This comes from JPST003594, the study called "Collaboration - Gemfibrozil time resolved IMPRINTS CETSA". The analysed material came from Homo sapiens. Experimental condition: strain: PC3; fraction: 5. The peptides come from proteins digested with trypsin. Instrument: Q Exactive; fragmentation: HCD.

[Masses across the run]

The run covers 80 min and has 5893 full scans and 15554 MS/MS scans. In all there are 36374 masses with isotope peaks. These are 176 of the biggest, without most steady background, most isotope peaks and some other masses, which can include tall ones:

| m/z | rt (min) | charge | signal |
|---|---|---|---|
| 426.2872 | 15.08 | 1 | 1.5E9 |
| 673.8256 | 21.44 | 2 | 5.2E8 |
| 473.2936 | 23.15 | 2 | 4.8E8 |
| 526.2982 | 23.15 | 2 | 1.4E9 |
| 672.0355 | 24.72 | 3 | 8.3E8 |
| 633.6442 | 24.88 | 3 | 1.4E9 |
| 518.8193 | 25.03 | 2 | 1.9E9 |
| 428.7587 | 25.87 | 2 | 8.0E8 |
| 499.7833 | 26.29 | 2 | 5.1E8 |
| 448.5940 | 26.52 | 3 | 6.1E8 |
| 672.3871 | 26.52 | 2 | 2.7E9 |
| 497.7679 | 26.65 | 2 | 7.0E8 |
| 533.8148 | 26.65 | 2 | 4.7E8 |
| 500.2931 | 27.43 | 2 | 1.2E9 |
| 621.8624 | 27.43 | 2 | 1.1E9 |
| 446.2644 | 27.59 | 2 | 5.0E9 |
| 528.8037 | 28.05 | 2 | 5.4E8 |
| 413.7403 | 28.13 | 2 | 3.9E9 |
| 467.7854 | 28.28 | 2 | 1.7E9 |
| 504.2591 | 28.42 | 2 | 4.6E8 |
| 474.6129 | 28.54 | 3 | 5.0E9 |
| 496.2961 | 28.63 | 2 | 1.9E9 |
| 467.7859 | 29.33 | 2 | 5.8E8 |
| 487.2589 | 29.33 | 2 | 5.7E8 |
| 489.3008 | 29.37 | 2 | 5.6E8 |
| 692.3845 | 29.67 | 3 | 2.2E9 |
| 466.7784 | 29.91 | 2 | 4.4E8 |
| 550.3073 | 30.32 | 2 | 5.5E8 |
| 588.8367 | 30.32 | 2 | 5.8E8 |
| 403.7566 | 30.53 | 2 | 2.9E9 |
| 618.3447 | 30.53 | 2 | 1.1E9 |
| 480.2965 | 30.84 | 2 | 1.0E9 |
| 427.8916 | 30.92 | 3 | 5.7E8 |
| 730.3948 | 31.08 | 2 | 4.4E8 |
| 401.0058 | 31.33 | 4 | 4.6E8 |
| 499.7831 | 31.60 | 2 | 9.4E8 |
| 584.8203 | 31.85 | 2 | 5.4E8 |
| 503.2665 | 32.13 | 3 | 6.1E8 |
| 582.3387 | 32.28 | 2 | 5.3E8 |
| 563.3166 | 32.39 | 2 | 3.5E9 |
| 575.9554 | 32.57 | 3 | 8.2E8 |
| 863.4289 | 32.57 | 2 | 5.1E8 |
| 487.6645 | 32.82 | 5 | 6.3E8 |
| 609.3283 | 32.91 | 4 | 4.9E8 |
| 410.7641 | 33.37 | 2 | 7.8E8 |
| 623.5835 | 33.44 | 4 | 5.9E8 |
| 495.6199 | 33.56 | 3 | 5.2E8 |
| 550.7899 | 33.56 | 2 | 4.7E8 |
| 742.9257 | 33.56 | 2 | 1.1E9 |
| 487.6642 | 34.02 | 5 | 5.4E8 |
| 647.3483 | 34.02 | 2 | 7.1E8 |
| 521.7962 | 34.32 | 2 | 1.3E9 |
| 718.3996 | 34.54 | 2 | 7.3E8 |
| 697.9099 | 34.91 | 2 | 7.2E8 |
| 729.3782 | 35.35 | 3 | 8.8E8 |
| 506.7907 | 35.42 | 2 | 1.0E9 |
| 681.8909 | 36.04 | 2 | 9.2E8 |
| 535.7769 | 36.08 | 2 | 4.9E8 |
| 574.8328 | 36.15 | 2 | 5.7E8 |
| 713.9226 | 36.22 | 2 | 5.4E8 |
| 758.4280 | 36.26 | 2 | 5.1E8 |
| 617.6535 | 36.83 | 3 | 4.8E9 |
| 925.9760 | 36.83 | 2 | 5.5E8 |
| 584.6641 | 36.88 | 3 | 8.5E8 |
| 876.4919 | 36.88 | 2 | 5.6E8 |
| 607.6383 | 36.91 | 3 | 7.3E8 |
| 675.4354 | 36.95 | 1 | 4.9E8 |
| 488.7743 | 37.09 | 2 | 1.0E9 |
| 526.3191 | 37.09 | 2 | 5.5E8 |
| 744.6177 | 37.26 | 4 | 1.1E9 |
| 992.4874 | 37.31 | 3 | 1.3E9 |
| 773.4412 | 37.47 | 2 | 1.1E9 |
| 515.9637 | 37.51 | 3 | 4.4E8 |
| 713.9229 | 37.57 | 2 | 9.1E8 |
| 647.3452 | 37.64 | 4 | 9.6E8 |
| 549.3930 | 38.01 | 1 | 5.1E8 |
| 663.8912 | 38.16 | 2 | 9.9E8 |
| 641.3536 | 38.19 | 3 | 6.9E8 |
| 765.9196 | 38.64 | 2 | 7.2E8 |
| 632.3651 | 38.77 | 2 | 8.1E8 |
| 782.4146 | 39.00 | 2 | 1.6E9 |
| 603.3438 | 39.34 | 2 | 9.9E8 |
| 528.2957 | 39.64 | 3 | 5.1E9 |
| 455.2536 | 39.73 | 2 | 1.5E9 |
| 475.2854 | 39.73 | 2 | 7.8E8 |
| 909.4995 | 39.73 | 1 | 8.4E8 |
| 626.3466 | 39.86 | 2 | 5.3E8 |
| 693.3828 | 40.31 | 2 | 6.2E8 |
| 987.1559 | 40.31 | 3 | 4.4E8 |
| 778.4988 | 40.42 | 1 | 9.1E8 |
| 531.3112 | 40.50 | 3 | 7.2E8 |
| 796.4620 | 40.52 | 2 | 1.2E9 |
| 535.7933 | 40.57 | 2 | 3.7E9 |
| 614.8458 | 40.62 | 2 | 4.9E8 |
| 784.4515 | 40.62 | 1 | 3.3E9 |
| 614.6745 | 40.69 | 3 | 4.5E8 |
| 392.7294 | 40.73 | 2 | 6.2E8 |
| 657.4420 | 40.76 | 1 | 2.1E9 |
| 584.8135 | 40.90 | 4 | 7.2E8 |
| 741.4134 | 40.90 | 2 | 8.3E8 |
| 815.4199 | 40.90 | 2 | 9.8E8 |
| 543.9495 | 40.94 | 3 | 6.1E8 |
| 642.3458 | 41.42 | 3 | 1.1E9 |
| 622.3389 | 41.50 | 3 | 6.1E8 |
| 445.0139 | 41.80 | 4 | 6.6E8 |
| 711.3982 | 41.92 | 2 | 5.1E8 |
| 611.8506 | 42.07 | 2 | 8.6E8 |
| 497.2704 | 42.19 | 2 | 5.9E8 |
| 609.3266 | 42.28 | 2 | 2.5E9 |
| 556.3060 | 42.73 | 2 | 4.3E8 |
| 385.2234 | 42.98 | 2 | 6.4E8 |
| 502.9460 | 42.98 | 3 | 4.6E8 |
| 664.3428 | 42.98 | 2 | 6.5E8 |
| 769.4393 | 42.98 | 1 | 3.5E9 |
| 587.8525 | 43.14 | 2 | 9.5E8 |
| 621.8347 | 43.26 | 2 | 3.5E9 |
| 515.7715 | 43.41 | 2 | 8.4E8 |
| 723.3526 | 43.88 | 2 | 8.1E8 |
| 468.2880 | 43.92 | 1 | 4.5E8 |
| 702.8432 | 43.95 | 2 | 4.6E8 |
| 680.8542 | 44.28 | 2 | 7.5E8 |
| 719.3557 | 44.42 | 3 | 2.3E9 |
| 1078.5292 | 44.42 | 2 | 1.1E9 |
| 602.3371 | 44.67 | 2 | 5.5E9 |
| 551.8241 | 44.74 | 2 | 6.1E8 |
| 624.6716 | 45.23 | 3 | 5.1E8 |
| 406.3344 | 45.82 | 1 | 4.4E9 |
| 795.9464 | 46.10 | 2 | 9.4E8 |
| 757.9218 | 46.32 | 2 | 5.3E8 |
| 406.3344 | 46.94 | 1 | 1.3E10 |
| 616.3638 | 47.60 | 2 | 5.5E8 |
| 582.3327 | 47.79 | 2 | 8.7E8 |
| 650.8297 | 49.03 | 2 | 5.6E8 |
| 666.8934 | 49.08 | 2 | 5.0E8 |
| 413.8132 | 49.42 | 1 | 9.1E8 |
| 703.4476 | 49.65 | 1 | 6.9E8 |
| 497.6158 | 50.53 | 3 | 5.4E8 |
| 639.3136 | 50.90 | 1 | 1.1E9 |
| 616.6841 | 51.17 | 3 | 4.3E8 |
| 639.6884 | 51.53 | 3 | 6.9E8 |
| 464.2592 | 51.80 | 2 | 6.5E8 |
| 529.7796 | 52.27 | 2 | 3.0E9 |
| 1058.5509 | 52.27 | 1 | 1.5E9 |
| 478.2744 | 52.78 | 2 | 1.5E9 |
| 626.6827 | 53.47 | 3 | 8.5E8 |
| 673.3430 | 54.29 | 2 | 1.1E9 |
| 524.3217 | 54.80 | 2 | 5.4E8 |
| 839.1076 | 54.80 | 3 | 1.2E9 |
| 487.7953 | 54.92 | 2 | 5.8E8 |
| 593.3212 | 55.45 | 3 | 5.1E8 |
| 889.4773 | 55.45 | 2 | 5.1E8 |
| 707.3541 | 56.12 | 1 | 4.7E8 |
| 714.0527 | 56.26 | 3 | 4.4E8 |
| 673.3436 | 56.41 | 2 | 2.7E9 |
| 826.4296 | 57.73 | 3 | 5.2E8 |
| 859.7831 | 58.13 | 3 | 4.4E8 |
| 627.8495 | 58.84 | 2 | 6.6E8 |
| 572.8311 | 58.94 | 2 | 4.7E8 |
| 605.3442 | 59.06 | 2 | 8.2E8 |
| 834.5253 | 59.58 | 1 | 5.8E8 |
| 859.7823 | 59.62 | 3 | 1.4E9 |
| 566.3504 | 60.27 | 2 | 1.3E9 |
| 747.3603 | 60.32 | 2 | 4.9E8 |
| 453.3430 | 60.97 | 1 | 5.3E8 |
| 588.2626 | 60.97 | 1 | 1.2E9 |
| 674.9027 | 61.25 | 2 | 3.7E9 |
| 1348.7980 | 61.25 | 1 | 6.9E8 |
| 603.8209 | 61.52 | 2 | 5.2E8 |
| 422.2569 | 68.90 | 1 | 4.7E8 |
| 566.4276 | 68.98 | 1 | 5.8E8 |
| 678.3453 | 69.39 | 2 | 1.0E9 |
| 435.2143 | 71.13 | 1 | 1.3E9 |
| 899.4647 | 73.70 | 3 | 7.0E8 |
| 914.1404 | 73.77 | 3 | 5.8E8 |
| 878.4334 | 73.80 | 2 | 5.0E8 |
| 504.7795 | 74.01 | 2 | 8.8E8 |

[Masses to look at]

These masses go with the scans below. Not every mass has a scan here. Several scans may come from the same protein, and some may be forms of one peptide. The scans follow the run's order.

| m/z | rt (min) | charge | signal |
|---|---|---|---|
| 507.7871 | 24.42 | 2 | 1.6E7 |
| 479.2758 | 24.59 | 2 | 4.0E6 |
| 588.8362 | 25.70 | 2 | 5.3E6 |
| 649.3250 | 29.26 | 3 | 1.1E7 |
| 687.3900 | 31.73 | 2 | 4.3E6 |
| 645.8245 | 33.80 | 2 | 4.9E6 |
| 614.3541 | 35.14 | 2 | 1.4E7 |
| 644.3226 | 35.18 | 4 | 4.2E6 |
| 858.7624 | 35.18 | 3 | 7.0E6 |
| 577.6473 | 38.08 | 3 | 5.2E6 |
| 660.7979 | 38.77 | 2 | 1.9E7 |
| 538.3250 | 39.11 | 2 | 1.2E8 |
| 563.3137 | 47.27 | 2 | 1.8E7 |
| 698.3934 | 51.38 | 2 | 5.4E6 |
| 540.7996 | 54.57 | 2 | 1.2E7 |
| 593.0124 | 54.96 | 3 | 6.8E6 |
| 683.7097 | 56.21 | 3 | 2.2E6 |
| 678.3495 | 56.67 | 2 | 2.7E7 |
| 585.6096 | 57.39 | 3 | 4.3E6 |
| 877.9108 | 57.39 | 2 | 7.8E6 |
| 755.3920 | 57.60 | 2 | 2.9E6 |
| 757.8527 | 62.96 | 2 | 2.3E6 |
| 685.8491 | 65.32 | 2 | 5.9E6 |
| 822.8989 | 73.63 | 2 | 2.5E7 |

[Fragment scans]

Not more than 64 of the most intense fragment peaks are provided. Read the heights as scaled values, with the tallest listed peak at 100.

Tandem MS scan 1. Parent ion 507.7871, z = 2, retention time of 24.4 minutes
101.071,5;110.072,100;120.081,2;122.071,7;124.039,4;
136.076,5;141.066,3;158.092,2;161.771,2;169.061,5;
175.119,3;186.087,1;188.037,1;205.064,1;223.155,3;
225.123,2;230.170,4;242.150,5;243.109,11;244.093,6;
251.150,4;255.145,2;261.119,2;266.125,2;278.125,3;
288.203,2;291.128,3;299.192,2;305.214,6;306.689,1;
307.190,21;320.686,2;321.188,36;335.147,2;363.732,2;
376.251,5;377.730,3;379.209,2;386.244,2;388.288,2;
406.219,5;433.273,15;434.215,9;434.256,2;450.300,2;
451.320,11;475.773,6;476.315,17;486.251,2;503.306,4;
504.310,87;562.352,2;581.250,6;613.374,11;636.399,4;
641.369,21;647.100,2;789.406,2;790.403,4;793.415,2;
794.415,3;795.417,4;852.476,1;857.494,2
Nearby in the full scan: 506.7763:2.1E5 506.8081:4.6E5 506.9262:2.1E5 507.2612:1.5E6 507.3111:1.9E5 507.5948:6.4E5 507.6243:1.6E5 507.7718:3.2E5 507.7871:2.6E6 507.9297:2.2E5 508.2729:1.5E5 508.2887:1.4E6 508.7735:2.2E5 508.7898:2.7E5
Fragment annotation: 101.071 [imm Q]; 110.072 [imm H]; 158.092 [internal QG-CO]; 186.087 [internal QG]; 223.155 [internal HL-CO]; 242.150 [internal LQ]; 243.109 [y3-H2O]; 244.093 [y3-NH3]; 251.150 [internal HL]; 261.119 [y3]; 266.125 [internal GAH]; 305.214 [tag ion]; 321.188 [b4++]; 376.251 [b1]; 377.730 [b5++]; 379.209 [internal HLQ]; 433.273 [b2]; 476.315 [a3]; 504.310 [b3]; 613.374 [a4]; 641.369 [b4]
Top hit: [TMTpro]-AGAHLQGG
Probability: 90%
Other candidates: none found
Protein: Glyceraldehyde-3-phosphate dehydrogenase (GAPDH, P04406)

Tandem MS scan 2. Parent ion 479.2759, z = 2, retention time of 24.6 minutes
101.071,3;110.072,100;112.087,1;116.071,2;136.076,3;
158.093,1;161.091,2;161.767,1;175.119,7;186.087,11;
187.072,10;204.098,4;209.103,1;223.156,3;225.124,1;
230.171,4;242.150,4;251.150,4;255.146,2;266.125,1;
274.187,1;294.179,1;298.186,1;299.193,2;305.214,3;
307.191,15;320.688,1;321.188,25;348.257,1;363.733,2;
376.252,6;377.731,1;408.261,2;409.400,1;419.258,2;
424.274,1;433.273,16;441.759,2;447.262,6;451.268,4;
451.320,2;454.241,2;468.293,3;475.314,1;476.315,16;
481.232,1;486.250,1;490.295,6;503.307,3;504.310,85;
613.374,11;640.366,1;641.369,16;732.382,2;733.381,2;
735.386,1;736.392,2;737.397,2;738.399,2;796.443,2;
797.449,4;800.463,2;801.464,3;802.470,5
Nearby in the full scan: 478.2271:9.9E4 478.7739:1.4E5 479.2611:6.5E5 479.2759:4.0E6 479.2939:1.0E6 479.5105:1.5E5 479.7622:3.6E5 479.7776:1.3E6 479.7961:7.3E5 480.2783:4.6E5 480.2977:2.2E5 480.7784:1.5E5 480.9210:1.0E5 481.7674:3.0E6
Relative to scan 1, the neutral mass is about 57.02 Da lighter. Recurring here: that scan's b1, b2, b3, b4, b4++ and b5++. Moved by the same mass: scan 1's y3 to 204.098 (y2 here).
Fragment annotation: 101.071 [imm Q]; 110.072 [imm H]; 186.087 [y2-H2O]; 187.072 [y2-NH3]; 204.098 [y2]; 209.103 [internal AH]; 223.156 [internal HL-CO]; 242.150 [internal LQ]; 251.150 [internal HL]; 266.125 [internal GAH]; 305.214 [tag ion]; 321.188 [b4++]; 348.257 [a1]; 376.252 [b1]; 377.731 [b5++]; 433.273 [b2]; 441.759 [b6++]; 454.241 [y4]; 476.315 [a3]; 504.310 [b3]; 613.374 [a4]; 641.369 [b4]
Top hit: [TMTpro]-AGAHLQG
Probability: 95%
Other candidates: none found
Protein: Glyceraldehyde-3-phosphate dehydrogenase (GAPDH, P04406)

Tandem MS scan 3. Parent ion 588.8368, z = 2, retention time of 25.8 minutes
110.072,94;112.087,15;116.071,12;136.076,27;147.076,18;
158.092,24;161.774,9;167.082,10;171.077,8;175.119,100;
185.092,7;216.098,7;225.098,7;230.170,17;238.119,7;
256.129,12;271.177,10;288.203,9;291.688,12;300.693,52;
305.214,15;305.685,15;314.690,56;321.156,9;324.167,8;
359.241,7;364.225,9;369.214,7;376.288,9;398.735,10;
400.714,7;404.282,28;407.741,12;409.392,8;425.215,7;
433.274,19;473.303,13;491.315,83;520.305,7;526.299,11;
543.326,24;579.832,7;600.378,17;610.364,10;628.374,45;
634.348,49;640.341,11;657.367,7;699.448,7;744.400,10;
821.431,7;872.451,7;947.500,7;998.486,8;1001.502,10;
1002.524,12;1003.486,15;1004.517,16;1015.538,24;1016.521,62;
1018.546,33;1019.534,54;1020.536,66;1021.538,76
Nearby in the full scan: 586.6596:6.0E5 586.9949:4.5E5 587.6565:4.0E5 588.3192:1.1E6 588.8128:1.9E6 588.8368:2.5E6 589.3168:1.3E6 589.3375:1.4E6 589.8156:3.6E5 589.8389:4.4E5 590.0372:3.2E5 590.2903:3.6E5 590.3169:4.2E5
Fragment annotation: 112.087 [imm R-NH3]; 158.092 [y1-NH3]; 175.119 [y1]; 238.119 [internal PSA-H2O]; 256.129 [internal PSA]; 271.177 [y2-NH3]; 288.203 [y2]; 305.214 [tag ion]; 359.241 [y3]; 369.214 [internal PSAL]; 433.274 [b1]; 520.305 [b2]; 526.299 [y5-NH3]; 543.326 [y5]; 579.832 [precursor-H2O++]; 634.348 [b3]; 640.341 [y6-NH3]; 657.367 [y6]; 744.400 [y7]; 872.451 [b6-NH3]
Top hit: [TMTpro]-QSNPSALR
Probability: 99%
Other candidates: none found
Protein: Transitional endoplasmic reticulum ATPase (VCP, P55072)

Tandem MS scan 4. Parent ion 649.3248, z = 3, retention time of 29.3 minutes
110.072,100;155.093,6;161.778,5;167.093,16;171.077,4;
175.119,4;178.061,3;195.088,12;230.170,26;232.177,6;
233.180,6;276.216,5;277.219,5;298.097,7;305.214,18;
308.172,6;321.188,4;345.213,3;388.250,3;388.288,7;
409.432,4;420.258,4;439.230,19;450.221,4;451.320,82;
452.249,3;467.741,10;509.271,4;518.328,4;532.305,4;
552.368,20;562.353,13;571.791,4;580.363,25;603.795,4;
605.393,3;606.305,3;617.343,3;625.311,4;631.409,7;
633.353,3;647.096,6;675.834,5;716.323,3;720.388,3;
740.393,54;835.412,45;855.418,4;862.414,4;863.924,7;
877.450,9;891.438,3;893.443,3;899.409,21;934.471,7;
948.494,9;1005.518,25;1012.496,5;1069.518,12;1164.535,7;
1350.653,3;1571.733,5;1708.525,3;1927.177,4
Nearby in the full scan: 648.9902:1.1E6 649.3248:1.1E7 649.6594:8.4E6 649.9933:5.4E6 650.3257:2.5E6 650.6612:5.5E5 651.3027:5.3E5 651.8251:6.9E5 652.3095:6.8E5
Fragment annotation: 110.072 [imm H]; 167.093 [internal GH-CO]; 195.088 [internal GH]; 298.097 [internal HC[Carbamidomethyl]]; 305.214 [tag ion]; 308.172 [internal LGH]; 439.230 [y4++]; 451.320 [y1]; 452.249 [b1]; 467.741 [y5++]; 509.271 [b2]; 532.305 [b3-CH4SO]; 562.353 [y2-H2O]; 580.363 [y2]; 603.795 [b9++]; 625.311 [y8++]; 633.353 [b4-CH4SO]; 675.834 [y9++]; 720.388 [b5-CH4SO]; 740.393 [y3]; 835.412 [b6-CH4SO]; 877.450 [y4]; 899.409 [b6]; 934.471 [y5]; 948.494 [b7-CH4SO]; 1005.518 [b8-CH4SO]; 1012.496 [b7]; 1069.518 [b8]; 1350.653 [y9]
Top hit: [TMTpro]-M[Oxidation]GSTSDLGHC[Carbamidomethyl]EK[TMTpro]
Probability: 99%
Other candidates: none found
Protein: Bifunctional phosphoribosylaminoimidazole carboxylase/phosphoribosylaminoimidazole succinocarboxamide synthetase (PAICS, P22234)

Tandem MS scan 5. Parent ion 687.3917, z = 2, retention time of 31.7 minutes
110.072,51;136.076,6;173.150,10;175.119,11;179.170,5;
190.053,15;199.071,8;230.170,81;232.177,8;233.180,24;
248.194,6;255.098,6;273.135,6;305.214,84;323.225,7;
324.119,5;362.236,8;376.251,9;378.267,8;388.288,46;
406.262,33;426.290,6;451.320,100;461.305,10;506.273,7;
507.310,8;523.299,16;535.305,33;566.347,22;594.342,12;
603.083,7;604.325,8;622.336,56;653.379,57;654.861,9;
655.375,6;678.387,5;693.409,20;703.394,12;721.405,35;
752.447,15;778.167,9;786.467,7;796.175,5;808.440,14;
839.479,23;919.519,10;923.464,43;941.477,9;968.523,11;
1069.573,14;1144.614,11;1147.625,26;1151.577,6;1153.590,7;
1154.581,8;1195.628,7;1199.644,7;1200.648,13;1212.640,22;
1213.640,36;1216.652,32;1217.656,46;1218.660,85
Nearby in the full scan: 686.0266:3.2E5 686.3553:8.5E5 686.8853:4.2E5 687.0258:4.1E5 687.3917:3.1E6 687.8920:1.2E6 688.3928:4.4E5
Fragment annotation: 305.214 [tag ion]; 378.267 [a1]; 406.262 [b1]; 451.320 [y1]; 507.310 [a2]; 535.305 [b2]; 566.347 [y2]; 594.342 [a3]; 604.325 [b3-H2O]; 622.336 [b3]; 653.379 [y3]; 678.387 [precursor-H2O++]; 693.409 [a4]; 703.394 [b4-H2O]; 721.405 [b4]; 752.447 [y4]; 808.440 [b5]; 839.479 [y5]; 923.464 [b6]; 968.523 [y6]
Top hit: [TMTpro]-TESVSDK[TMTpro]
Probability: 99%
Other candidates: none found
Protein: Ataxin-2-like protein (ATXN2L, Q8WWM7)

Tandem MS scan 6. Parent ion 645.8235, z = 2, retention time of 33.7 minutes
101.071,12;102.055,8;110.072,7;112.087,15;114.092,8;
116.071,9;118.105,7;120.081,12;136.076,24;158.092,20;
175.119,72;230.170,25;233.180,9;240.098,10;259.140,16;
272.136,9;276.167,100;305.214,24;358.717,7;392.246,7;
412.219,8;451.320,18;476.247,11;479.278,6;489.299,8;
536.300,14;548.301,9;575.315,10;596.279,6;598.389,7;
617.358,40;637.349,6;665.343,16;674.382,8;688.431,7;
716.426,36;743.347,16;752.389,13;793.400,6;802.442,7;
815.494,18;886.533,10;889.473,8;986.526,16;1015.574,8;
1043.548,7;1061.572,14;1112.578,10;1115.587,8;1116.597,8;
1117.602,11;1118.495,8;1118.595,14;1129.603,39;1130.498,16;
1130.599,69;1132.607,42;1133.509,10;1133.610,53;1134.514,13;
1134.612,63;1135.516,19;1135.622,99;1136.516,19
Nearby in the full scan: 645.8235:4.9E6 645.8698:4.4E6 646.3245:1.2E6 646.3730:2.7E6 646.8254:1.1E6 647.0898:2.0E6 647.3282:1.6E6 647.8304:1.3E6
Fragment annotation: 102.055 [imm E]; 112.087 [imm R-NH3]; 120.081 [imm F]; 136.076 [imm Y]; 158.092 [y1-NH3]; 175.119 [y1]; 272.136 [y2-NH3]; 305.214 [tag ion]; 548.301 [b2]; 596.279 [y5]; 743.347 [y6]; 752.389 [b4]
Top hit: [TMTpro]-NEFGYSNR
Probability: 70%
Other candidates: none found
Protein: Glyceraldehyde-3-phosphate dehydrogenase (GAPDH, P04406), if the peptide is right

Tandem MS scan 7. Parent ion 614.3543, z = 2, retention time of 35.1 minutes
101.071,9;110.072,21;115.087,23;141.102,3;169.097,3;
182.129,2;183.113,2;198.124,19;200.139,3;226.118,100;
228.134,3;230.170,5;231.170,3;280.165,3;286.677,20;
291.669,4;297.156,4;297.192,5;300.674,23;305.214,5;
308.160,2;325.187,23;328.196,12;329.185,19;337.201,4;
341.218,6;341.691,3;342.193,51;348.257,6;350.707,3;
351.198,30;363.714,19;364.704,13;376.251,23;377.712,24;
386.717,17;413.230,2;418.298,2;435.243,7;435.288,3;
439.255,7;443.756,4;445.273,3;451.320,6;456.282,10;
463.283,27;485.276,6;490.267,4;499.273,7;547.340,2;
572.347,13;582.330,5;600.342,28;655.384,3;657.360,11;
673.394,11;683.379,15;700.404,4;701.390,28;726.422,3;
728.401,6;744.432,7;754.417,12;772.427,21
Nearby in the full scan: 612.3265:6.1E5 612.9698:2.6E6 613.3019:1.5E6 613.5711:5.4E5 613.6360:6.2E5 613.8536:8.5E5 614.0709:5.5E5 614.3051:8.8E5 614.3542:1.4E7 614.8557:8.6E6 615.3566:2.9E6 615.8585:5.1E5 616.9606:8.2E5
Fragment annotation: 101.071 [imm Q]; 110.072 [imm H]; 141.102 [internal AP-CO]; 169.097 [internal AP]; 198.124 [internal PQ-CO]; 200.139 [internal QV-CO]; 226.118 [internal PQ]; 228.134 [internal QV]; 231.170 [y2]; 297.156 [internal APQ]; 305.214 [tag ion]; 325.187 [internal PQV]; 341.218 [y3-H2O]; 342.193 [b4-H2O++]; 348.257 [a1]; 351.198 [b4++]; 376.251 [b1]; 377.712 [b5-H2O++]; 386.717 [b5++]; 435.243 [b6++]; 435.288 [a2]; 439.255 [y4-NH3]; 445.273 [b2-H2O]; 456.282 [y4]; 463.283 [b2]; 490.267 [b7-H2O++]; 499.273 [b7++]; 572.347 [a3]; 582.330 [b3-H2O]; 600.342 [b3]; 673.394 [a4]; 683.379 [b4-H2O]; 701.390 [b4]; 744.432 [a5]; 754.417 [b5-H2O]; 772.427 [b5]
Top hit: [TMTpro]-ASHTAPQVL
Probability: 99%
Other candidates: none found
Protein: Actin-related protein 2/3 complex subunit 2 (ARPC2, O15144)

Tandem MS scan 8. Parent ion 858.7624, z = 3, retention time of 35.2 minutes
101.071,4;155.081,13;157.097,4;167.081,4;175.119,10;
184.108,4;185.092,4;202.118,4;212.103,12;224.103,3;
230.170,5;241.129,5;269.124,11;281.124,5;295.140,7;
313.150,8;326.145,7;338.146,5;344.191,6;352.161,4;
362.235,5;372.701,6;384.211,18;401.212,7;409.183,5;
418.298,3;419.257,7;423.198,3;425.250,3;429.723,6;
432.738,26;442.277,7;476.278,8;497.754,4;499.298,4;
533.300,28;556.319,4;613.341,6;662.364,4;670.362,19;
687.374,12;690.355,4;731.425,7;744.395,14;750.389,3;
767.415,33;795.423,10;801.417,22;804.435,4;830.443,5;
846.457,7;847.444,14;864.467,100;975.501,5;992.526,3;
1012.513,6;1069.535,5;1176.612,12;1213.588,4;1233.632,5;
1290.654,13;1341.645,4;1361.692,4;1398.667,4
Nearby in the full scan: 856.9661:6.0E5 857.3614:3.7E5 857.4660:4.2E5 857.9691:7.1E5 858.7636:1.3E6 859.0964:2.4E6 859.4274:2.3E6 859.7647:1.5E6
Fragment annotation: 101.071 [imm Q]; 155.081 [internal GP]; 157.097 [internal PS-CO]; 167.081 [internal PS-H2O]; 175.119 [y1]; 185.092 [internal PS]; 212.103 [internal GGP]; 269.124 [internal GGGP]; 295.140 [internal PSQ-H2O]; 313.150 [internal PSQ]; 326.145 [internal PGGGG]; 362.235 [b1]; 384.211 [y9++]; 419.257 [b2]; 423.198 [internal PGGGGP]; 425.250 [y4-NH3]; 432.738 [y10++]; 442.277 [y4]; 476.278 [b3]; 499.298 [y5]; 533.300 [b4]; 556.319 [y6]; 613.341 [y7]; 670.362 [y8]; 687.374 [b6]; 744.395 [b7]; 750.389 [y9-NH3]; 767.415 [y9]; 801.417 [b8]; 847.444 [y10-NH3]; 864.467 [y10]; 975.501 [y11-NH3]; 992.526 [y11]; 1012.513 [b11]; 1069.535 [b12]; 1176.612 [y13]; 1213.588 [b14]; 1233.632 [y14]; 1290.654 [y15]; 1341.645 [b16]; 1361.692 [y16]; 1398.667 [b17]
Top hit: [TMTpro]-GGGGPGGGGPGGGSAGGPSQPPGGGGPGIR
Probability: 99%
Other candidates: none found
Protein: Far upstream element-binding protein 2 (KHSRP, Q92945)

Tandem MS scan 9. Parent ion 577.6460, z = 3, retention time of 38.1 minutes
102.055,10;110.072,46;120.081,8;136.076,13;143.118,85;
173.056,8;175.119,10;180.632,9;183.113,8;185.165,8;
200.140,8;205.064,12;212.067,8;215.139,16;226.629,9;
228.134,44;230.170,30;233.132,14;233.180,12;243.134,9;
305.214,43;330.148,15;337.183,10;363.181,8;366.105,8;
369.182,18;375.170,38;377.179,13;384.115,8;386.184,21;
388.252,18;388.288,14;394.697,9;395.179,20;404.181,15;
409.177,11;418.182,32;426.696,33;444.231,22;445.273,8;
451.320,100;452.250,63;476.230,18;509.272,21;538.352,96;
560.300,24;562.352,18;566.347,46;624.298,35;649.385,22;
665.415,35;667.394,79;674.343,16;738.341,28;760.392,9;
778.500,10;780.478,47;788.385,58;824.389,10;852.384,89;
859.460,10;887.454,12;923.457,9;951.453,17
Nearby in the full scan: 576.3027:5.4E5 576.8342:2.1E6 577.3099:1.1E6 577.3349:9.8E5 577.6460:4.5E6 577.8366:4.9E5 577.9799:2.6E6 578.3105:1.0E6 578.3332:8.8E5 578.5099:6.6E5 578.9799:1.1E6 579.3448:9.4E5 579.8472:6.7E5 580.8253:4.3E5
Fragment annotation: 102.055 [imm E]; 305.214 [tag ion]; 445.273 [b2-CH4SO]; 451.320 [y1]; 452.250 [b1]; 509.272 [b2]; 538.352 [y2]; 560.300 [b3-CH4SO]; 624.298 [b3]; 649.385 [y3-H2O]; 667.394 [y3]; 674.343 [b4-CH4SO]; 738.341 [b4]; 780.478 [y4]; 788.385 [b5-CH4SO]; 824.389 [a5]; 852.384 [b5]; 887.454 [b6-CH4SO]; 923.457 [a6]; 951.453 [b6]
Top hit: [TMTpro]-M[Oxidation]GDNNVIESK[TMTpro]
Probability: 99%
Other candidates: none found
Protein: Dynactin subunit 6 (DCTN6, O00399)

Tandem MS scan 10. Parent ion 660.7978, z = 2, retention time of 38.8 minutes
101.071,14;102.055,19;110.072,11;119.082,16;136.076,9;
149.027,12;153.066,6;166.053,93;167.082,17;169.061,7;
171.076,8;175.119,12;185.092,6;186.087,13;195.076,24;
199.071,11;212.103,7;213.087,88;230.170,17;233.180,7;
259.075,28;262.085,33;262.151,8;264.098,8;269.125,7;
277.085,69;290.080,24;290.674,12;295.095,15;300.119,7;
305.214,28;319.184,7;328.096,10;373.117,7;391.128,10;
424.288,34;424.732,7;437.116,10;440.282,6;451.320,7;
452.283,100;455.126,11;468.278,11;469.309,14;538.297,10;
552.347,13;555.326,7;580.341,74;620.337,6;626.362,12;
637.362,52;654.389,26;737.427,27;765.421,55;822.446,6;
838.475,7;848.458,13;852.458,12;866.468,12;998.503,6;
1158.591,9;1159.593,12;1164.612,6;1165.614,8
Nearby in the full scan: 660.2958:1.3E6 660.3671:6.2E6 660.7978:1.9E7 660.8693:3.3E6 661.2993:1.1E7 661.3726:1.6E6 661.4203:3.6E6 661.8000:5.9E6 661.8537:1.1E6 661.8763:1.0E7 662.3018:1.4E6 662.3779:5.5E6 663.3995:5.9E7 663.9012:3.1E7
Fragment annotation: 101.071 [imm Q]; 102.055 [imm E]; 166.053 [y1]; 186.087 [internal QG]; 262.085 [internal TC[Carbamidomethyl]]; 277.085 [y2-H2O]; 290.080 [internal C[Carbamidomethyl]E]; 295.095 [y2]; 305.214 [tag ion]; 391.128 [y3-CH4SO]; 424.288 [a1]; 437.116 [y3-H2O]; 452.283 [b1]; 455.126 [y3]; 552.347 [a2]; 580.341 [b2]; 620.337 [b3-NH3]; 637.362 [b3]; 737.427 [a4]; 765.421 [b4]; 838.475 [a5]; 848.458 [b5-H2O]; 866.468 [b5]
Top hit: [TMTpro]-FQGQTC[Carbamidomethyl]EM[Oxidation]
Probability: 99%
Other candidates: none found
Protein: Integrin beta-1 (ITGB1, P05556)

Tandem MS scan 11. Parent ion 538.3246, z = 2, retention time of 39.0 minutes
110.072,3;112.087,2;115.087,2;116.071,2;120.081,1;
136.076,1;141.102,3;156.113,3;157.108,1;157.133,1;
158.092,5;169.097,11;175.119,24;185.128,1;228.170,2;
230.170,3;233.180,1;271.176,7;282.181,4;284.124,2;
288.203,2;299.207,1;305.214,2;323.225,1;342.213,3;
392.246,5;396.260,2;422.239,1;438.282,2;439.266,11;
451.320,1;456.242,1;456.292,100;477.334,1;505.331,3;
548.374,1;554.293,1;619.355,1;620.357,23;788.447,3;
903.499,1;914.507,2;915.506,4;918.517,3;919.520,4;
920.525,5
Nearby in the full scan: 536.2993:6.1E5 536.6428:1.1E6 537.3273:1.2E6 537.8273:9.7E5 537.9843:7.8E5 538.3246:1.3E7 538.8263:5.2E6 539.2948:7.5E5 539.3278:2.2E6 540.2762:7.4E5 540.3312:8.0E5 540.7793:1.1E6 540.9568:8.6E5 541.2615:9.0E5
Fragment annotation: 112.087 [imm R-NH3]; 141.102 [internal PA-CO]; 157.108 [y1-H2O]; 157.133 [internal AL-CO]; 158.092 [y1-NH3]; 169.097 [internal PA]; 175.119 [y1]; 185.128 [internal AL]; 271.176 [y2-NH3]; 282.181 [internal PAL]; 284.124 [internal DPA]; 288.203 [y2]; 305.214 [tag ion]; 342.213 [y3-NH3]; 392.246 [b1]; 438.282 [y4-H2O]; 439.266 [y4-NH3]; 456.292 [y4]; 477.334 [a2]; 505.331 [b2]; 554.293 [y5-NH3]; 620.357 [b3]; 788.447 [b5]
Top hit: [TMTpro]-SIDPALR
Probability: 98%
Other candidates: none found
Protein: Transitional endoplasmic reticulum ATPase (VCP, P55072) (or a close relative)

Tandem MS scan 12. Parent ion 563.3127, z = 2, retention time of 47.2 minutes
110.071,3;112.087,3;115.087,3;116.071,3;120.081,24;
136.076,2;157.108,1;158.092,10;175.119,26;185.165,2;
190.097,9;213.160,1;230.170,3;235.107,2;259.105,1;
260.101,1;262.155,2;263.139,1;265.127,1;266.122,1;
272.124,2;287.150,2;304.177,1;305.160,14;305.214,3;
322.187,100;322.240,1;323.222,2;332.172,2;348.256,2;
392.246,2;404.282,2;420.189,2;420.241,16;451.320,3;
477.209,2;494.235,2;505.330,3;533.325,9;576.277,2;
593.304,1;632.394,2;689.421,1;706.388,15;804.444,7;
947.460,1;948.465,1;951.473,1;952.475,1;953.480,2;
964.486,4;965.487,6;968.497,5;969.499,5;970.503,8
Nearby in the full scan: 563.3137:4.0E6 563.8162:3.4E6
Fragment annotation: 112.087 [imm R-NH3]; 120.081 [imm F]; 157.108 [y1-H2O]; 158.092 [y1-NH3]; 175.119 [y1]; 185.165 [internal IV-CO]; 213.160 [internal IV]; 272.124 [internal VGD]; 304.177 [y2-H2O]; 305.160 [y2-NH3]; 305.214 [tag ion]; 322.187 [y2]; 392.246 [a1]; 420.189 [y3-NH3]; 420.241 [b1]; 477.209 [y4-NH3]; 494.235 [y4]; 505.330 [a2]; 533.325 [b2]; 576.277 [y5-NH3]; 593.304 [y5]; 632.394 [b3]; 689.421 [b4]; 706.388 [y6]; 804.444 [b5]
Top hit: [TMTpro]-DIVGDFR
Probability: 99%
Other candidates: none found
Protein: Mitochondrial enolase superfamily member 1 (ENOSF1, Q7L5Y1)

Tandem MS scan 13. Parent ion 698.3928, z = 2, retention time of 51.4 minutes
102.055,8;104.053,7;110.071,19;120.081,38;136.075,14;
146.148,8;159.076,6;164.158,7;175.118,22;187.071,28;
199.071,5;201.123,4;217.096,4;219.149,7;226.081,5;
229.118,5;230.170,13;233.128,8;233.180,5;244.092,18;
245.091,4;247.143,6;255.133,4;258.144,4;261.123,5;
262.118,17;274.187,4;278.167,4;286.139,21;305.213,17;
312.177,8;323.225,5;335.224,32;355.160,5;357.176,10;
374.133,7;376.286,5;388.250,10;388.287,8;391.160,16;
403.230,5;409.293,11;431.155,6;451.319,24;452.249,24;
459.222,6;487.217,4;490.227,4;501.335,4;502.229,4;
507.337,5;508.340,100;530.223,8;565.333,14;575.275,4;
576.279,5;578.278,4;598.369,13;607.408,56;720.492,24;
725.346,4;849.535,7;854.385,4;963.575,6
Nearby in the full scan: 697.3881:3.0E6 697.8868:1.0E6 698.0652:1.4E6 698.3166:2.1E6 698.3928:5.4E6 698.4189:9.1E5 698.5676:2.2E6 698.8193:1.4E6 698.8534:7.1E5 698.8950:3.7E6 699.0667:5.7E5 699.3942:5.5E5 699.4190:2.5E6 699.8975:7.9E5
Fragment annotation: 102.055 [imm E]; 120.081 [imm F]; 159.076 [a2]; 187.071 [b2]; 201.123 [internal EV-CO]; 219.149 [internal VF-CO]; 226.081 [internal NE-H2O]; 229.118 [internal EV]; 244.092 [internal NE]; 247.143 [internal VF]; 258.144 [a3]; 262.118 [internal FN]; 286.139 [b3]; 305.213 [tag ion]; 357.176 [internal NEL]; 391.160 [internal FNE]; 451.319 [y1]; 490.227 [internal EVFN]; 508.340 [y2]; 530.223 [b5-NH3]; 607.408 [y3]; 720.492 [y4]; 849.535 [y5]; 963.575 [y6]
Top hit: GEVFNELVGK[TMTpro]
Probability: 99%
Other candidates: none found
Protein: Integrin beta-1 (ITGB1, P05556)

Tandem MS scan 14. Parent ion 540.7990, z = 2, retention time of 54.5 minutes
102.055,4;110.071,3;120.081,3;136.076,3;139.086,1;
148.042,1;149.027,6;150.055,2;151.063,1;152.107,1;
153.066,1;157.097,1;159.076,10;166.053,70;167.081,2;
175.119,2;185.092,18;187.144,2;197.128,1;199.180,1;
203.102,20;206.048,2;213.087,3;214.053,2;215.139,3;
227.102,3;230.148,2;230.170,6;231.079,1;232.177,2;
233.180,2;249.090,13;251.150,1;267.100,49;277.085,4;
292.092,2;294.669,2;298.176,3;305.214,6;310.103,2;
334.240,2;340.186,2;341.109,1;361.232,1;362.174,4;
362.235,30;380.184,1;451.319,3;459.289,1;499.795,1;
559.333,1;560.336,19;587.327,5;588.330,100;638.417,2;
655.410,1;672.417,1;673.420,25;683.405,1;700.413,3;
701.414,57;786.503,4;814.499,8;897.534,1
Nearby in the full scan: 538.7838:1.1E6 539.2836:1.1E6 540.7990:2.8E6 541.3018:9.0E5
Fragment annotation: 102.055 [imm E]; 148.042 [y1-H2O]; 166.053 [y1]; 187.144 [internal LT-CO]; 197.128 [internal LT-H2O]; 203.102 [y2-CH4SO]; 215.139 [internal LT]; 227.102 [internal PE]; 249.090 [y2-H2O]; 267.100 [y2]; 305.214 [tag ion]; 334.240 [a1]; 340.186 [internal PEL]; 362.174 [y3-H2O]; 362.235 [b1]; 380.184 [y3]; 459.289 [b2]; 560.336 [a3]; 588.330 [b3]; 673.420 [a4]; 683.405 [b4-H2O]; 701.414 [b4]; 786.503 [a5]; 814.499 [b5]; 897.534 [b6-H2O]
Top hit: [TMTpro]-GPELLTM[Oxidation]
Probability: 99%
Other candidates: none found
Protein: Transitional endoplasmic reticulum ATPase (VCP, P55072)

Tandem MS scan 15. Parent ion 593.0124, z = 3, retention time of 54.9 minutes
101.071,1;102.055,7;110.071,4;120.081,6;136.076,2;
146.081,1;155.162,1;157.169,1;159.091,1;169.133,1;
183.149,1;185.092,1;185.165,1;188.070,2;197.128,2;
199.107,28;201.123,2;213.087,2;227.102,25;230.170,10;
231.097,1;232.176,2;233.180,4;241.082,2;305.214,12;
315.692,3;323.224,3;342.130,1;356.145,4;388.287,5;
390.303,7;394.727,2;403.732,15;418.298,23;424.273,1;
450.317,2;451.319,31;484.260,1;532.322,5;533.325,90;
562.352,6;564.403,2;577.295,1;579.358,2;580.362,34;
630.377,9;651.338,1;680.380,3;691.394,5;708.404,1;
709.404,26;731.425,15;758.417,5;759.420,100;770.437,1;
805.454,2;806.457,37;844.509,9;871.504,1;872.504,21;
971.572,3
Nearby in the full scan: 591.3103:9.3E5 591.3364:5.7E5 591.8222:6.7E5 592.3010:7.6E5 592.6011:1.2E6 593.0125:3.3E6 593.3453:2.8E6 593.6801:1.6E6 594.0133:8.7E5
Fragment annotation: 102.055 [imm E]; 169.133 [internal VP-CO]; 185.092 [internal DP-CO]; 197.128 [internal VP]; 199.107 [internal PE-CO]; 213.087 [internal DP]; 227.102 [internal PE]; 305.214 [tag ion]; 342.130 [internal DPE]; 356.145 [internal PEE]; 390.303 [a1]; 394.727 [y4-H2O++]; 403.732 [y4++]; 418.298 [b1]; 451.319 [y1]; 533.325 [b2]; 562.352 [y2-H2O]; 580.362 [y2]; 630.377 [b3]; 691.394 [y3-H2O]; 709.404 [y3]; 731.425 [a4]; 759.420 [b4]; 806.457 [y4]; 844.509 [a5]; 872.504 [b5]; 971.572 [b6]
Top hit: [TMTpro]-LDPEIVPEEK[TMTpro]
Probability: 99%
Other candidates: none found
Protein: mRNA cap guanine-N(7) methyltransferase (RNMT, O43148)

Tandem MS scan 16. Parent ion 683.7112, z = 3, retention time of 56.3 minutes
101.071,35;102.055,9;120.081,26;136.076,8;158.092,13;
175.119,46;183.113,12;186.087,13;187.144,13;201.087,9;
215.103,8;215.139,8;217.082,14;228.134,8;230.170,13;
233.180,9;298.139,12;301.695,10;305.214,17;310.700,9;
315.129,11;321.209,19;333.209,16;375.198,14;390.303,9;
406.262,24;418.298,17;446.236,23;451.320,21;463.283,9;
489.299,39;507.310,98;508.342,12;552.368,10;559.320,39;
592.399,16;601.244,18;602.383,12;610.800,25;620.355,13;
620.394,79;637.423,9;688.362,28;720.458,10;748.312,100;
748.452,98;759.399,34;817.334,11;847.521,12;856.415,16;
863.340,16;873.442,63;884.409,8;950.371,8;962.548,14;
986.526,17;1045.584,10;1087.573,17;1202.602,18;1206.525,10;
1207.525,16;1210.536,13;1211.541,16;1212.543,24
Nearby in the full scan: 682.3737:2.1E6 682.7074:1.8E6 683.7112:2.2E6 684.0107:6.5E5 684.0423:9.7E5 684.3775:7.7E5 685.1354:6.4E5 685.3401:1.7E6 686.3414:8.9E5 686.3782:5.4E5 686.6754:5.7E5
Fragment annotation: 101.071 [imm Q]; 102.055 [imm E]; 158.092 [y1-NH3]; 175.119 [y1]; 186.087 [internal NA]; 187.144 [internal TL-CO]; 201.087 [internal AE]; 215.103 [internal VD]; 215.139 [internal TL]; 217.082 [internal DT]; 228.134 [internal QV]; 305.214 [tag ion]; 315.129 [internal NAE]; 375.198 [y3]; 406.262 [b1]; 446.236 [y4]; 489.299 [b2-H2O]; 507.310 [b2]; 559.320 [y5]; 592.399 [a3]; 602.383 [b3-H2O]; 620.394 [b3]; 688.362 [y6]; 720.458 [a4]; 748.452 [b4]; 759.399 [y7]; 847.521 [b5]; 856.415 [y8-NH3]; 873.442 [y8]; 962.548 [b6]; 986.526 [y9]; 1045.584 [b7-H2O]; 1087.573 [y10]; 1202.602 [y11]
Top hit: [TMTpro]-TTLQVDTLNAELAAER
Probability: 99%
Other candidates: none found
Protein: Myosin-10 (MYH10, P35580)

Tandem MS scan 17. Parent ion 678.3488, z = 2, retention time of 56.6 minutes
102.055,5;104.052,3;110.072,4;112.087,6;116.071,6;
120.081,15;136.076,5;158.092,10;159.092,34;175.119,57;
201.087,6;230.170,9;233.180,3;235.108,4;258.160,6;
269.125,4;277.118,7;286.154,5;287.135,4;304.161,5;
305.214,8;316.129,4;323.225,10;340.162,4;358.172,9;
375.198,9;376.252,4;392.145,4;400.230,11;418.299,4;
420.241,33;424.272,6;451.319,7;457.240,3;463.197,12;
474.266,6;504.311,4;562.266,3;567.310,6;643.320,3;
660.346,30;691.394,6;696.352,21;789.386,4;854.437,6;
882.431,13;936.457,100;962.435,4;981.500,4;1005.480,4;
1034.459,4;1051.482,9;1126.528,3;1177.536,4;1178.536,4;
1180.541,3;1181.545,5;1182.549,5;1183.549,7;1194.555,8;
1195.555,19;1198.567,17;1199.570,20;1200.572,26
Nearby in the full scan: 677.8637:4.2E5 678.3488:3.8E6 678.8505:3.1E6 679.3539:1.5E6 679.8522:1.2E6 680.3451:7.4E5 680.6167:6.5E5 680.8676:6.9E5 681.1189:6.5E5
Fragment annotation: 102.055 [imm E]; 112.087 [imm R-NH3]; 120.081 [imm F]; 158.092 [y1-NH3]; 159.092 [imm W]; 175.119 [y1]; 201.087 [internal AE]; 277.118 [internal FE]; 286.154 [y2-H2O]; 287.135 [y2-NH3]; 304.161 [y2]; 305.214 [tag ion]; 316.129 [internal EW]; 358.172 [y3-NH3]; 375.198 [y3]; 420.241 [b1]; 457.240 [y4-NH3]; 463.197 [internal FEW]; 474.266 [y4]; 562.266 [internal FEWV]; 567.310 [b2]; 643.320 [y5-NH3]; 660.346 [y5]; 696.352 [b3]; 789.386 [y6]; 854.437 [a4]; 882.431 [b4]; 936.457 [y7]; 981.500 [b5]
Top hit: [TMTpro]-N[Deamidated]FEWVAER
Probability: 99%
Other candidates: none found
Protein: Bifunctional phosphoribosylaminoimidazole carboxylase/phosphoribosylaminoimidazole succinocarboxamide synthetase (PAICS, P22234)

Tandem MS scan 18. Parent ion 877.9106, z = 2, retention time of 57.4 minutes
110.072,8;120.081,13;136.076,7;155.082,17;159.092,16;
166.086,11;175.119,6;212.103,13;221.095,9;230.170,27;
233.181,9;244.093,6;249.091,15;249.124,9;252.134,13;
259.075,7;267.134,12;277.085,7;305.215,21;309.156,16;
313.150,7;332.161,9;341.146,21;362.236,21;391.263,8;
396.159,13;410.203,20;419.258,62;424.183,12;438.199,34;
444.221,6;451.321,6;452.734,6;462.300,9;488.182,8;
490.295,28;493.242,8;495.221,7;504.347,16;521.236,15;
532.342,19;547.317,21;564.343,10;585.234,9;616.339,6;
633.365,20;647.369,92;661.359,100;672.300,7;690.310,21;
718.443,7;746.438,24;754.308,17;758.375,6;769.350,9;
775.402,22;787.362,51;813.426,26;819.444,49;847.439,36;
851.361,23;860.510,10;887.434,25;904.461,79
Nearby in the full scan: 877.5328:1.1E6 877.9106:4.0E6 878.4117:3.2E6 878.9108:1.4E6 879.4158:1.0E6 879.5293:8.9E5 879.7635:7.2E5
Fragment annotation: 120.081 [imm F]; 159.092 [imm W]; 166.086 [y1]; 212.103 [internal PGG]; 244.093 [internal GGE]; 249.124 [y2-H2O]; 252.134 [internal GPP]; 267.134 [y2]; 305.215 [tag ion]; 309.156 [internal GPPG]; 341.146 [internal PGGE]; 362.236 [b1]; 396.159 [y3-H2O]; 438.199 [internal PPGGE]; 462.300 [a2]; 488.182 [internal PGGEM[Oxidation]]; 490.295 [b2]; 547.317 [b3]; 585.234 [internal PPGGEM[Oxidation]]; 633.365 [a4]; 661.359 [b4]; 690.310 [y7-CH4SO]; 754.308 [y7]; 787.362 [y8-CH4SO]; 819.444 [a5]; 847.439 [b5]; 851.361 [y8]; 887.434 [b6-NH3]; 904.461 [b6]
Top hit: [TMTpro]-GQGNWGPPGGEM[Oxidation]TF
Probability: 90%
Other candidates: [TMTpro]-GQGNWGPP[Oxidation]GGEMTF, probability 5%
Localization is not certain.
Protein: Far upstream element-binding protein 2 (KHSRP, Q92945)

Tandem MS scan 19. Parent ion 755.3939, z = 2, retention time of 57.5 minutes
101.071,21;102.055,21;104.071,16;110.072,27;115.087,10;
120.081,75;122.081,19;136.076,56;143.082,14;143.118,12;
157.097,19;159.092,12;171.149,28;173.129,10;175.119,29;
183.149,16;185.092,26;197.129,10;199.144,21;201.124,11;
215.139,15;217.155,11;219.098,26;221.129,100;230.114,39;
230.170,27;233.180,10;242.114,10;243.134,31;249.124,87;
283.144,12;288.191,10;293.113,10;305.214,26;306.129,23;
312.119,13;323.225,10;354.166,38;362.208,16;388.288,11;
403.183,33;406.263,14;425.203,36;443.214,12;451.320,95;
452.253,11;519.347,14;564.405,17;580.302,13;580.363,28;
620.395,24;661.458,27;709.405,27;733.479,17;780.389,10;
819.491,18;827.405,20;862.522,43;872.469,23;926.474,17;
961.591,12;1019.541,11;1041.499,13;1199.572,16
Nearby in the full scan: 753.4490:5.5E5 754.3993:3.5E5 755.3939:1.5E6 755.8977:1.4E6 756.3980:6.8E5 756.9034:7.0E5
Fragment annotation: 102.055 [imm E]; 120.081 [imm F]; 136.076 [imm Y]; 221.129 [a2]; 249.124 [b2]; 305.214 [tag ion]; 362.208 [b3]; 451.320 [y1]; 580.363 [y2]; 709.405 [y3]; 872.469 [y4]; 1019.541 [y5]
Top hit: TFLEFYEEK[TMTpro]
Probability: 99%
Other candidates: none found
Protein: mRNA cap guanine-N(7) methyltransferase (RNMT, O43148)

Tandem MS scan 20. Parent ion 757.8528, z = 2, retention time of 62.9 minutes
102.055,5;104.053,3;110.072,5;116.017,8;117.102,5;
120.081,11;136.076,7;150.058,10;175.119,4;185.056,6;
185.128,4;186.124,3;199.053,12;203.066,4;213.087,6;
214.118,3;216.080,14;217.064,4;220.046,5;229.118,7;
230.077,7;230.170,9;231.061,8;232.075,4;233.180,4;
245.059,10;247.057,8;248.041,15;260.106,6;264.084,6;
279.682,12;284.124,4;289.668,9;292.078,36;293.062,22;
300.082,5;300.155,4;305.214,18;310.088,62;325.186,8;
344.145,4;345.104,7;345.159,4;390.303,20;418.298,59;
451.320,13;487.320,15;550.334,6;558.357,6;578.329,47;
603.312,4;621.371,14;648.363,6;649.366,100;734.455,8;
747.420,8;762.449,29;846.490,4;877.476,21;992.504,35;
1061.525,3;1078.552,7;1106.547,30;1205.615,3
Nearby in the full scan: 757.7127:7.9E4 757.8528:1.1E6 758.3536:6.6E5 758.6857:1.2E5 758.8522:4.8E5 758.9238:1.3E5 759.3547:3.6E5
Fragment annotation: 104.053 [imm M]; 150.058 [y1]; 185.128 [internal AL]; 186.124 [internal NV-CO]; 203.066 [internal DD-CO]; 214.118 [internal NV]; 229.118 [internal LD]; 230.077 [internal DN]; 231.061 [internal DD]; 232.075 [internal C[Carbamidomethyl]A]; 260.106 [internal VC[Carbamidomethyl]]; 292.078 [y2-H2O]; 300.155 [internal ALD]; 305.214 [tag ion]; 310.088 [y2]; 344.145 [internal LDD]; 345.104 [internal DDN]; 345.159 [internal C[Carbamidomethyl]AL]; 390.303 [a1]; 418.298 [b1]; 550.334 [a2]; 578.329 [b2]; 621.371 [a3]; 649.366 [b3]; 734.455 [a4]; 762.449 [b4]; 877.476 [b5]; 992.504 [b6]; 1078.552 [a7]; 1106.547 [b7]; 1205.615 [b8]
Top hit: [TMTpro]-IC[Carbamidomethyl]ALDDNVC[Carbamidomethyl]M
Probability: 99%
Other candidates: none found
Protein: Proteasome subunit alpha type-7 (PSMA7, O14818)

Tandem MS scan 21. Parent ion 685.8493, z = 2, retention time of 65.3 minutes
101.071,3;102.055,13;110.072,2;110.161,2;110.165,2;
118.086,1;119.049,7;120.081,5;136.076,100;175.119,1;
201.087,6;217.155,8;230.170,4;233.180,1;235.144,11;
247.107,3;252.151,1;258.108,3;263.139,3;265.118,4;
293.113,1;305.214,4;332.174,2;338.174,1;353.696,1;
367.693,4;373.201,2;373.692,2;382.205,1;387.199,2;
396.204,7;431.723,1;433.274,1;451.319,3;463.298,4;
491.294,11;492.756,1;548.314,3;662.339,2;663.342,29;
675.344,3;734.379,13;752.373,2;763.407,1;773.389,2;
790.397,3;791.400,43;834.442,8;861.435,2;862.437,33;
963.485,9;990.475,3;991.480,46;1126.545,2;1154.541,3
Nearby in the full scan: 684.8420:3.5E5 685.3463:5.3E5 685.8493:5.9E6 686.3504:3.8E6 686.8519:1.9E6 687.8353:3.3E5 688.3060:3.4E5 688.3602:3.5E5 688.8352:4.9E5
Fragment annotation: 102.055 [imm E]; 118.086 [y1]; 136.076 [imm Y]; 201.087 [internal AE]; 217.155 [y2]; 235.144 [internal YV-CO]; 258.108 [internal GAE]; 263.139 [internal YV]; 265.118 [internal EY-CO]; 293.113 [internal EY]; 305.214 [tag ion]; 463.298 [a1]; 491.294 [b1]; 548.314 [b2]; 663.342 [b3]; 734.379 [b4]; 763.407 [a5]; 773.389 [b5-H2O]; 791.400 [b5]; 834.442 [a6]; 862.437 [b6]; 963.485 [a7]; 991.480 [b7]; 1126.545 [a8]; 1154.541 [b8]
Top hit: [TMTpro]-WGDAGAEYVV
Probability: 99%
Other candidates: none found
Protein: Glyceraldehyde-3-phosphate dehydrogenase (GAPDH, P04406)

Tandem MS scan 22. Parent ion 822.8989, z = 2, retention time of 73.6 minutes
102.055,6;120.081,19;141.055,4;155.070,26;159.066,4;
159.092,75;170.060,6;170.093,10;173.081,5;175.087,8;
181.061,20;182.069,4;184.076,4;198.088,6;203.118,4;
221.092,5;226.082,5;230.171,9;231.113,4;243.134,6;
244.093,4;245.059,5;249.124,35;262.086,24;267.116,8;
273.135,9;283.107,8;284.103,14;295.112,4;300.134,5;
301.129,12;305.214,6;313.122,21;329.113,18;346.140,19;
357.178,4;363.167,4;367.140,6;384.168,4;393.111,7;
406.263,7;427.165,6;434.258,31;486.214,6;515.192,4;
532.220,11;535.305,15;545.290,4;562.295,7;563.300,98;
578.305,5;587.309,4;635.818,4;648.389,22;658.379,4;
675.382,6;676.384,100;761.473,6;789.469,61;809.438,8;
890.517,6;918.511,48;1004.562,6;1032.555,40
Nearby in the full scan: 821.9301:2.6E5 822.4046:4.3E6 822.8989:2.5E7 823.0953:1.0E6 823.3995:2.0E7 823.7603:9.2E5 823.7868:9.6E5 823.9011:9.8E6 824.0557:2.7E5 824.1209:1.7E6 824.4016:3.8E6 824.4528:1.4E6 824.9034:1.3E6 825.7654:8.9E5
Fragment annotation: 102.055 [imm E]; 120.081 [imm F]; 159.092 [imm W]; 226.082 [internal EN-H2O]; 243.134 [internal EI]; 244.093 [internal EN]; 249.124 [y2-CH4SO]; 262.086 [internal NM[Oxidation]]; 273.135 [internal NW-CO]; 295.112 [y2-H2O]; 301.129 [internal NW]; 305.214 [tag ion]; 313.122 [y2]; 357.178 [internal LEN]; 363.167 [y3-CH4SO]; 406.263 [a1]; 427.165 [y3]; 434.258 [b1]; 535.305 [a2]; 545.290 [b2-H2O]; 563.300 [b2]; 648.389 [a3]; 658.379 [b3-H2O]; 676.384 [b3]; 761.473 [a4]; 789.469 [b4]; 890.517 [a5]; 918.511 [b5]; 1004.562 [a6]; 1032.555 [b6]
Top hit: [TMTpro]-EEILENWNM[Oxidation]F
Probability: 99%
Other candidates: none found
Protein: Reticulocalbin-1 (RCN1, Q15293)

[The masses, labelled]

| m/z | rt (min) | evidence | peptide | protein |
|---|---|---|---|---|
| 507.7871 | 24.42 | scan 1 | [TMTpro]-AGAHLQGG | GAPDH |
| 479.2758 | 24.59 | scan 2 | [TMTpro]-AGAHLQG | GAPDH |
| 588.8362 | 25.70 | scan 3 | [TMTpro]-QSNPSALR | VCP |
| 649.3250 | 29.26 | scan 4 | [TMTpro]-M[Oxidation]GSTSDLGHC[Carbamidomethyl]EK[TMTpro] | PAICS |
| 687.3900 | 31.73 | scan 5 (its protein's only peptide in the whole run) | [TMTpro]-TESVSDK[TMTpro] | ATXN2L (rests on one peptide) |
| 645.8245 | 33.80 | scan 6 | [TMTpro]-NEFGYSNR (uncertain) | GAPDH, if the peptide is right |
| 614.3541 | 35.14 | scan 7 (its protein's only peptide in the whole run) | [TMTpro]-ASHTAPQVL | ARPC2 (rests on one peptide) |
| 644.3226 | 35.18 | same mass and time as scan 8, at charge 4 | [TMTpro]-GGGGPGGGGPGGGSAGGPSQPPGGGGPGIR | KHSRP |
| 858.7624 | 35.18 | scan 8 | [TMTpro]-GGGGPGGGGPGGGSAGGPSQPPGGGGPGIR | KHSRP |
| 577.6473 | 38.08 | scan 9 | [TMTpro]-M[Oxidation]GDNNVIESK[TMTpro] | DCTN6 |
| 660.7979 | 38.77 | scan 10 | [TMTpro]-FQGQTC[Carbamidomethyl]EM[Oxidation] | ITGB1 |
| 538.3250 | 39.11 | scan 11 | [TMTpro]-SIDPALR | VCP (or a close relative) |
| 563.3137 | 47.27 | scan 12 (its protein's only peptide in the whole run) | [TMTpro]-DIVGDFR | ENOSF1 (rests on one peptide) |
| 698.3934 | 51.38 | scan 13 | GEVFNELVGK[TMTpro] | ITGB1 |
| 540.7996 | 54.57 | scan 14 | [TMTpro]-GPELLTM[Oxidation] | VCP |
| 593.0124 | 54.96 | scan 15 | [TMTpro]-LDPEIVPEEK[TMTpro] | RNMT |
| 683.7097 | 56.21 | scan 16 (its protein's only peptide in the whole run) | [TMTpro]-TTLQVDTLNAELAAER | MYH10 (rests on one peptide) |
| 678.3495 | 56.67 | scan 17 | [TMTpro]-N[Deamidated]FEWVAER | PAICS |
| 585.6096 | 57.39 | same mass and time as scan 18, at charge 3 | [TMTpro]-GQGNWGPPGGEM[Oxidation]TF (site uncertain) | KHSRP |
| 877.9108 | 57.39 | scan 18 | [TMTpro]-GQGNWGPPGGEM[Oxidation]TF (site uncertain) | KHSRP |
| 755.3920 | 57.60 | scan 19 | TFLEFYEEK[TMTpro] | RNMT |
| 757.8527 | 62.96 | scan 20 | [TMTpro]-IC[Carbamidomethyl]ALDDNVC[Carbamidomethyl]M | PSMA7 |
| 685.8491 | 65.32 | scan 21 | [TMTpro]-WGDAGAEYVV | GAPDH |
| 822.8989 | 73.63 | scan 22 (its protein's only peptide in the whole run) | [TMTpro]-EEILENWNM[Oxidation]F | RCN1 (rests on one peptide) |

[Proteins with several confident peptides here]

- Scans 1, 2 and 21: 3 peptides of Glyceraldehyde-3-phosphate dehydrogenase (GAPDH, P04406). These scans cover residues 87-96 and 108-115 of its 335 residues. Scan 6 may belong here too.
- Scans 3, 11 and 14: 3 peptides of Transitional endoplasmic reticulum ATPase (VCP, P55072). These scans cover residues 352-358, 458-465 and 544-550 of its 806 residues. 1 of the peptides could also come from a close relative.
- Scans 4 and 17: 2 peptides of Bifunctional phosphoribosylaminoimidazole carboxylase/phosphoribosylaminoimidazole succinocarboxamide synthetase (PAICS, P22234). These scans cover residues 248-255 and 272-283 of its 425 residues.
- Scans 8 and 18: 2 peptides of Far upstream element-binding protein 2 (KHSRP, Q92945). These scans cover residues 41-70 and 416-429 of its 711 residues.
- Scans 10 and 13: 2 peptides of Integrin beta-1 (ITGB1, P05556). These scans cover residues 229-238 and 625-632 of its 798 residues.
- Scans 15 and 19: 2 peptides of mRNA cap guanine-N(7) methyltransferase (RNMT, O43148). These scans cover residues 84-93 and 394-402 of its 476 residues.